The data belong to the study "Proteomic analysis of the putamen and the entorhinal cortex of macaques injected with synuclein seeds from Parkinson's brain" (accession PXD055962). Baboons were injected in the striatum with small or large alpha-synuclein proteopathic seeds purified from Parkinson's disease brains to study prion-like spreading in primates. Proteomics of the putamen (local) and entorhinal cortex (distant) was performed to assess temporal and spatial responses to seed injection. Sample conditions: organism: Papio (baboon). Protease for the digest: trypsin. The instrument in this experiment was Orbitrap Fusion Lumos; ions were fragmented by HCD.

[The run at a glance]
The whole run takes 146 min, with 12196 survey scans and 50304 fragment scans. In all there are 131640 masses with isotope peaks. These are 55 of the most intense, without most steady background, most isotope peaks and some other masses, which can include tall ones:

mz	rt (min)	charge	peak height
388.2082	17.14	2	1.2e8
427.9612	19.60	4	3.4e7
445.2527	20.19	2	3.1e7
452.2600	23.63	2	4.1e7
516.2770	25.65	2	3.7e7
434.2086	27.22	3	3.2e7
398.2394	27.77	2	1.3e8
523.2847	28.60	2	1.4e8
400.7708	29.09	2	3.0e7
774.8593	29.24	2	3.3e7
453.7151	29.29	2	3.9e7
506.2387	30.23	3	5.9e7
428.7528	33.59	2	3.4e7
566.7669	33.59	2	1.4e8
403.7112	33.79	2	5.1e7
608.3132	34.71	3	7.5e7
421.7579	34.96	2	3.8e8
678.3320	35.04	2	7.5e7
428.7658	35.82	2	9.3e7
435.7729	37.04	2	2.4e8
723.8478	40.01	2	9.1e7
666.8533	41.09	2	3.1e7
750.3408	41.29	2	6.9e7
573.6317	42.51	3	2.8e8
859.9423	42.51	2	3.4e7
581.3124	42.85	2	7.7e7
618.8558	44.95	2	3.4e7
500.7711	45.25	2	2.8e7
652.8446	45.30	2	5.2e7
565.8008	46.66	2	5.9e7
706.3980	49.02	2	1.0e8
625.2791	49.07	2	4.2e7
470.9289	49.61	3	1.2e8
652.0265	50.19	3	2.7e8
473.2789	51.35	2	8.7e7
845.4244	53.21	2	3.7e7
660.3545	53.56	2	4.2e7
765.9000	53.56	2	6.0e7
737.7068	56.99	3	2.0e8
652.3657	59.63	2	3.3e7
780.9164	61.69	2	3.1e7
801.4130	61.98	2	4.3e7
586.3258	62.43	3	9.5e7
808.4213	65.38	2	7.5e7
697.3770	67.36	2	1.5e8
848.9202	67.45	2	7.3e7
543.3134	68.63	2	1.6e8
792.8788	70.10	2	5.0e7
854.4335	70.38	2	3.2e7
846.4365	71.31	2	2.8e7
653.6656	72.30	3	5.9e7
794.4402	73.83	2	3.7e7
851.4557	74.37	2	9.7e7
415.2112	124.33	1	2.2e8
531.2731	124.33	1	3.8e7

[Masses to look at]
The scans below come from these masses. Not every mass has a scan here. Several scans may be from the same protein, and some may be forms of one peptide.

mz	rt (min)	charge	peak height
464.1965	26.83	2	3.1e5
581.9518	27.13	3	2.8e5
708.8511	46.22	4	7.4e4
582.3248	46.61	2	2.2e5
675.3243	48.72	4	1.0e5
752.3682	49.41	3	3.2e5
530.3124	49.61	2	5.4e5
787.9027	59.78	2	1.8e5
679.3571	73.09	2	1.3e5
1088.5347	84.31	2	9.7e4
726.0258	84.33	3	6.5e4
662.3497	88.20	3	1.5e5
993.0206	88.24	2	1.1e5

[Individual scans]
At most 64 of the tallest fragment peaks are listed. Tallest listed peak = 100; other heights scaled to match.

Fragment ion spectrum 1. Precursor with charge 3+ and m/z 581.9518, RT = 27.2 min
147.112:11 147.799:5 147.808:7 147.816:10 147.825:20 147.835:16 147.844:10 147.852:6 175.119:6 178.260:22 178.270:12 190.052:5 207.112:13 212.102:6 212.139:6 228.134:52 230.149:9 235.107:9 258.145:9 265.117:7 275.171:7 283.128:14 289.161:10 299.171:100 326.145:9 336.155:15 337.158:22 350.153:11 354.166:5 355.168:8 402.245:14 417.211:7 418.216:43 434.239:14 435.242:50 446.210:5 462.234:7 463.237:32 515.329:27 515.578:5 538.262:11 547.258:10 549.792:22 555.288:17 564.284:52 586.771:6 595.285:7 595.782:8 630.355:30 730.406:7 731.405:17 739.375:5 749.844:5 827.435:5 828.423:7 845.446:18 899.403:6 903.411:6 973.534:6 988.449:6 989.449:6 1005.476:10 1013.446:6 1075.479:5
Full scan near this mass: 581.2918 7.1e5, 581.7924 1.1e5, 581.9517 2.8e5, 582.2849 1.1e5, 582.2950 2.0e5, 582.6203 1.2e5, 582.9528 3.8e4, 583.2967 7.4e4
Interpretation: KTPNNPSC[Carbamidomethyl]NTDLINR
Reliability: 0.99
Ion assignments:
175.119: y_1
289.161: y_2
402.245: y_3
515.329: y_4
630.355: y_5
731.405: y_6
845.446: y_7
1005.476: y_8
595.285: y_10²⁺
230.149: b_2
555.288: b_5
739.375: b_7
899.403: b_8
1013.446: b_9
827.435: y_7-H2O
828.423: y_7-NH3
988.449: y_8-NH3
1075.479: y_9-NH3
586.771: y_10-NH3²⁺
212.139: b_2-H2O
538.262: b_5-NH3
326.145: int PNN
595.782: y_10²⁺ M+1
989.449: y_8-NH3 M+1

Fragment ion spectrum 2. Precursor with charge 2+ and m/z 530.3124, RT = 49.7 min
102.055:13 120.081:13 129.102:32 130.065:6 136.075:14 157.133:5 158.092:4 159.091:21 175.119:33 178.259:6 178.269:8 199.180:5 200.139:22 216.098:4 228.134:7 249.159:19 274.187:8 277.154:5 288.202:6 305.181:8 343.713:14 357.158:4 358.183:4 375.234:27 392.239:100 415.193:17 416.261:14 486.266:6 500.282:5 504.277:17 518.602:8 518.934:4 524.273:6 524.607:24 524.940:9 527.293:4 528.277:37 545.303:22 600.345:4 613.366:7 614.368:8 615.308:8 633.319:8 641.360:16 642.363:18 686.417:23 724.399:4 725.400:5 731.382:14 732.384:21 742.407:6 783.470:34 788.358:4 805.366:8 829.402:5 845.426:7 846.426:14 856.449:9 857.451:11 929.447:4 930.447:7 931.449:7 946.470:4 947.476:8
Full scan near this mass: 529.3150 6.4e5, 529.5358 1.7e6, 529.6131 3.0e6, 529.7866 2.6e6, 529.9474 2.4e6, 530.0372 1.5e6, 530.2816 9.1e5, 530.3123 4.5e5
Interpretation: LYPPLSTIR
Reliability: 0.95
Ion assignments:
175.119: y_1
288.202: y_2
686.417: y_6
343.713: y_6²⁺
783.470: y_7
392.239: y_7²⁺
277.154: b_2
158.092: y_1-NH3
249.159: a_2
136.075: Y immonium

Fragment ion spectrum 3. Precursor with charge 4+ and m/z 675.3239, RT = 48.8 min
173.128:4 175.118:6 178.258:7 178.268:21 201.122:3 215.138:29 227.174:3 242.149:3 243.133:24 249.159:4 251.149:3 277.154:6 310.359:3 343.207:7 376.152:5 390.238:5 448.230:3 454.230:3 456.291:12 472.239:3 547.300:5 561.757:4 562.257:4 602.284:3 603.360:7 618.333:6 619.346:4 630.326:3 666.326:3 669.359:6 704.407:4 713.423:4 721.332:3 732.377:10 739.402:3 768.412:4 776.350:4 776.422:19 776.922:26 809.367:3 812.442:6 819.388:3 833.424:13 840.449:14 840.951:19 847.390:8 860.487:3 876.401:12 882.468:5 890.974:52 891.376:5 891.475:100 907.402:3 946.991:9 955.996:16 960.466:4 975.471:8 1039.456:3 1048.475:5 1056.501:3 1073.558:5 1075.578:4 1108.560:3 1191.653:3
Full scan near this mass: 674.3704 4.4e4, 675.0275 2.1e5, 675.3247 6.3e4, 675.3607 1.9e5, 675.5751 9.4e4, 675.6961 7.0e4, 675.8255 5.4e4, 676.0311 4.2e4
Interpretation: MKDSETLKPDHFEESGYTFIAPR
Reliability: 0.60
Ion assignments:
175.118: y_1
343.207: y_3
456.291: y_4
603.360: y_5
704.407: y_6
907.402: b_16-H2O²⁺
1039.456: b_18-H2O²⁺
Probable co-eluting peptide: LETGAPRPPATVTNAVSWR, charge 3, m/z 675.03; its peaks: b_2 243.133, y_3 448.230, b_5 472.239, y_4 547.300, y_5 618.333, y_6 732.377, y_7 833.424

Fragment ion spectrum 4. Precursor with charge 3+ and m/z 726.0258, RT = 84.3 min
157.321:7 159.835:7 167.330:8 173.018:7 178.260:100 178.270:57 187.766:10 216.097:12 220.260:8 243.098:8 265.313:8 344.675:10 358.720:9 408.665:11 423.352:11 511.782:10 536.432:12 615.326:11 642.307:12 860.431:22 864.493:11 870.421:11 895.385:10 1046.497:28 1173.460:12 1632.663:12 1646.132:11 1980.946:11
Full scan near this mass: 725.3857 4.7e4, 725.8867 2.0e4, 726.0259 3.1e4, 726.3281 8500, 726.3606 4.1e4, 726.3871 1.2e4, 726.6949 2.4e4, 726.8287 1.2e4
Interpretation: SQEPVTLDFLDAELENDIK
Reliability: 0.90
Ion assignments:
860.431: y_7
1046.497: y_9
216.097: b_2
642.307: b_6
870.421: b_8

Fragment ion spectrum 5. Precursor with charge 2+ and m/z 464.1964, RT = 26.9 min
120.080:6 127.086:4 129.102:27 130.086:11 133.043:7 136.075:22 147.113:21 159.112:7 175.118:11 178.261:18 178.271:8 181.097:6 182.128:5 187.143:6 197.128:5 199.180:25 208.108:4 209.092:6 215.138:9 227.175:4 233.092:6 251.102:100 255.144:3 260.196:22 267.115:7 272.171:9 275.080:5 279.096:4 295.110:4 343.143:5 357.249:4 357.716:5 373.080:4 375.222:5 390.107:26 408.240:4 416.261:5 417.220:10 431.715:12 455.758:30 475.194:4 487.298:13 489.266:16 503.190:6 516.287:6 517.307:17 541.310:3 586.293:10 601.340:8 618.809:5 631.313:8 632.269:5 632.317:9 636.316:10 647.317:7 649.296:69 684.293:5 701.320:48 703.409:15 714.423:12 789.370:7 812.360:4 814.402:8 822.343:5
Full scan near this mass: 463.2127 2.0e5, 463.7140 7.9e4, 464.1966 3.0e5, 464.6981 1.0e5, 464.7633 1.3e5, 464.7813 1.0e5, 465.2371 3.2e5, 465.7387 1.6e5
Interpretation: DYC[Carbamidomethyl]NDLK
Reliability: 0.99
Ion assignments:
147.113: y_1
260.196: y_2
375.222: y_3
489.266: y_4
649.296: y_5
812.360: y_6
279.096: b_2
129.102: y_1-H2O
130.086: y_1-NH3
632.269: y_5-NH3
251.102: a_2
390.107: int C[Carbamidomethyl]ND
503.190: int C[Carbamidomethyl]NDL
133.043: C(cam) immonium
136.075: Y immonium

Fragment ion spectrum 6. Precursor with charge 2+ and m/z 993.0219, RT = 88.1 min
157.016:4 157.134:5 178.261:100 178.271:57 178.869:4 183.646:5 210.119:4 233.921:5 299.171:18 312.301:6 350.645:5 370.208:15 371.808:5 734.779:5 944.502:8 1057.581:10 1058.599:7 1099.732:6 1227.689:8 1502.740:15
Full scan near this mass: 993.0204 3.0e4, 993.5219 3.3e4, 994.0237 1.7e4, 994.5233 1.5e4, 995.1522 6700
Interpretation: ALNALC[Carbamidomethyl]DGLIEELNQALK
Reliability: 0.90
Ion assignments:
944.502: y_8
1057.581: y_9
1227.689: y_11
1502.740: y_13
299.171: b_3
370.208: b_4
157.134: a_2

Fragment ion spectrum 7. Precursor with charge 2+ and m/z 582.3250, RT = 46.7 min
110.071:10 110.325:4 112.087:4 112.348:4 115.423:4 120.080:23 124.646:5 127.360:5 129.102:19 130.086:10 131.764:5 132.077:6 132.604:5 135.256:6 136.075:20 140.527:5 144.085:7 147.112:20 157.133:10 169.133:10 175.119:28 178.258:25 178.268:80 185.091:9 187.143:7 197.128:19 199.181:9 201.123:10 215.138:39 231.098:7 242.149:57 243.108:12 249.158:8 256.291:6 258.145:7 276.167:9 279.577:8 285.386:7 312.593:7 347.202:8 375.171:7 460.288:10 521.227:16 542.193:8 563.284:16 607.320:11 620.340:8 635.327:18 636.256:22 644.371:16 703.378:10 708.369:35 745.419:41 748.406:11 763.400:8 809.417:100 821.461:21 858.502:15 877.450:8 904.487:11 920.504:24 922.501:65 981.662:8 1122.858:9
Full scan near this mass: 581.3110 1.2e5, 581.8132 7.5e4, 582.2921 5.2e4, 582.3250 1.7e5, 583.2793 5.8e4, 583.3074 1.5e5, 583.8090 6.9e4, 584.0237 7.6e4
Interpretation: GAILTTM[Oxidation]LATR
Reliability: 0.99
Ion assignments:
175.119: y_1
276.167: y_2
347.202: y_3
460.288: y_4
607.320: y_5
708.369: y_6
809.417: y_7
922.501: y_8
242.149: b_3
644.371: y_6-CH4SO
745.419: y_7-CH4SO
858.502: y_8-CH4SO
904.487: y_8-H2O
112.087: R-NH3 immonium

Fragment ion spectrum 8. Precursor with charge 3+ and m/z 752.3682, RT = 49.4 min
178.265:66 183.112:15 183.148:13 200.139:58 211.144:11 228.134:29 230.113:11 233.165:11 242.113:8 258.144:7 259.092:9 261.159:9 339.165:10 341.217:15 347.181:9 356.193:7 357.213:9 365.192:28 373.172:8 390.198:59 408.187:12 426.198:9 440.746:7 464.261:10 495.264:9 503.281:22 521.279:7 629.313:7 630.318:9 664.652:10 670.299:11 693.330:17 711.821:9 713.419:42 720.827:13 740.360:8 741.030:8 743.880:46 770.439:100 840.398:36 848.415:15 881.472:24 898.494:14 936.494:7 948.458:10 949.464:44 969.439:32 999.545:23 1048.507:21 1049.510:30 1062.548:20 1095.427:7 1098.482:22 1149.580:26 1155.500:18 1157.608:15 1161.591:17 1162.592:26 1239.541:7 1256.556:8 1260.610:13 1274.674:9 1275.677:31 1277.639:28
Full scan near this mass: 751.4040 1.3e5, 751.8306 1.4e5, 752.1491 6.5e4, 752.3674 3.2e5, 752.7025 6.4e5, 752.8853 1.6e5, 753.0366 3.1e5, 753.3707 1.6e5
Interpretation: none found

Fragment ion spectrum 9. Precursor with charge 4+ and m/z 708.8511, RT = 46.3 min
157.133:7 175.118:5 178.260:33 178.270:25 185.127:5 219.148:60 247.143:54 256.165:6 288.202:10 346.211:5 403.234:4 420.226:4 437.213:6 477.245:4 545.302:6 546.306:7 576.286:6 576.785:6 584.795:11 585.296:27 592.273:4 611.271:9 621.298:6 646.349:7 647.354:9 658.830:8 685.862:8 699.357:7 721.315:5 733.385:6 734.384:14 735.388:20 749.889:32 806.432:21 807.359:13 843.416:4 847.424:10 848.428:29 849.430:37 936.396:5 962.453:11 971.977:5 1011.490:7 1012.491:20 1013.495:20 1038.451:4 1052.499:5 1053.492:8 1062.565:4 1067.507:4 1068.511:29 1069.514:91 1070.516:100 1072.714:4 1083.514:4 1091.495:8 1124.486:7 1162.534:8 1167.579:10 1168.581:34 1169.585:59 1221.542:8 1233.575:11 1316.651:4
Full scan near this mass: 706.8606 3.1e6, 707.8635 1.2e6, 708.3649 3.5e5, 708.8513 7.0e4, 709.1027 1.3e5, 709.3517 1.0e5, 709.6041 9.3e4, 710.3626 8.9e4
Interpretation: VEAHPENNRPIIQIPSTEGEGSGSWK
Reliability: 0.90
Ion assignments:
420.226: y_3
477.245: y_4
621.298: y_6
807.359: y_8
936.396: y_9
1124.486: y_11
1221.542: y_12
611.271: y_12²⁺
437.213: b_4
685.862: b_12²⁺
749.889: b_13²⁺
806.432: b_14²⁺

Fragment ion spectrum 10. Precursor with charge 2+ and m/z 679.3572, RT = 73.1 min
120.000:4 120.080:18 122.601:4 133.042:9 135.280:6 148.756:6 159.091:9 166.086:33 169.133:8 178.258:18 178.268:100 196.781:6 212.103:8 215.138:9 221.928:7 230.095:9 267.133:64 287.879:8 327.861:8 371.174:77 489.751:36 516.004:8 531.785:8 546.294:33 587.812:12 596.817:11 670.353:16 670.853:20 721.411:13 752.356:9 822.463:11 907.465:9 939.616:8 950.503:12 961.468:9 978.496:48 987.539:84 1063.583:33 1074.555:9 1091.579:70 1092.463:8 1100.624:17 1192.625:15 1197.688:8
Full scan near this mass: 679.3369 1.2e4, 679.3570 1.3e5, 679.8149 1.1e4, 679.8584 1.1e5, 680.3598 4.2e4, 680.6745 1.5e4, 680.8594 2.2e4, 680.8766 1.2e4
Interpretation: C[Carbamidomethyl]PLPRPWALTF
Reliability: 0.99
Ion assignments:
166.086: y_1
267.133: y_2
987.539: y_8
1100.624: y_9
371.174: b_3
907.465: b_7
978.496: b_8
489.751: b_8²⁺
1091.579: b_9
546.294: b_9²⁺
1192.625: b_10
596.817: b_10²⁺
961.468: b_8-NH3
1074.555: b_9-NH3
587.812: b_10-H2O²⁺
133.042: a_1
230.095: a_2
950.503: a_8
1063.583: a_9
670.353: precursor-H2O²⁺
215.138: int LT
721.411: int PRPWAL
120.080: F immonium
159.091: W immonium
670.853: precursor-H2O²⁺ M+1

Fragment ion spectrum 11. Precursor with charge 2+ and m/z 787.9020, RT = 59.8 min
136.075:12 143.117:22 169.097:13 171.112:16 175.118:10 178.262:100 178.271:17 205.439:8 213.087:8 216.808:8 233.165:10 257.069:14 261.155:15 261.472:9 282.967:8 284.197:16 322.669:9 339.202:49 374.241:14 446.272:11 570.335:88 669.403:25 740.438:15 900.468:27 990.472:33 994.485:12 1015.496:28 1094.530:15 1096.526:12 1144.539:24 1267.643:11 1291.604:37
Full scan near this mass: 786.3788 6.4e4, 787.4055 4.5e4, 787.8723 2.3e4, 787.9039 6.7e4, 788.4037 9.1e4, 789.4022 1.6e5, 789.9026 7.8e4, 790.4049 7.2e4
Interpretation: AVIFEDC[Carbamidomethyl]AVPLANR
Reliability: 0.99
Ion assignments:
175.118: y_1
570.335: y_5
669.403: y_6
740.438: y_7
900.468: y_8
1015.496: y_9
1144.539: y_10
1291.604: y_11
171.112: b_2
284.197: b_3
143.117: a_2

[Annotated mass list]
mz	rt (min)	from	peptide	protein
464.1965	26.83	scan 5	DYC[Carbamidomethyl]NDLK	CACNA2D1
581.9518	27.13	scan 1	KTPNNPSC[Carbamidomethyl]NTDLINR	CACNA2D1
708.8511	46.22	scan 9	VEAHPENNRPIIQIPSTEGEGSGSWK	PLPPR4
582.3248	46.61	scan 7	GAILTTM[Oxidation]LATR	CAMK2A
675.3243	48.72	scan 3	MKDSETLKPDHFEESGYTFIAPR (uncertain)	CACNA2D1, if the peptide is right
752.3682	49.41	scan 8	not assigned	-
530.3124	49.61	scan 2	LYPPLSTIR	ME3
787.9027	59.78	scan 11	AVIFEDC[Carbamidomethyl]AVPLANR	ACAD8
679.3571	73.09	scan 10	C[Carbamidomethyl]PLPRPWALTF	ALDOC
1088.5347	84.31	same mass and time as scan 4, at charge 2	SQEPVTLDFLDAELENDIK	CACNA2D1
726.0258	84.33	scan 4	SQEPVTLDFLDAELENDIK	CACNA2D1
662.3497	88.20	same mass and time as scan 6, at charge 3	ALNALC[Carbamidomethyl]DGLIEELNQALK	ECHS1
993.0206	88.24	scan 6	ALNALC[Carbamidomethyl]DGLIEELNQALK	ECHS1

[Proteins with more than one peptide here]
- Scans 1, 4 and 5: 3 peptides of Calcium voltage-gated channel auxiliary subunit alpha2delta 1 (CACNA2D1, A0A096NS34, Papio anubis). These scans cover residues 517-535, 636-642 and 661-675 of its 1074 residues. Scan 3 may belong here too.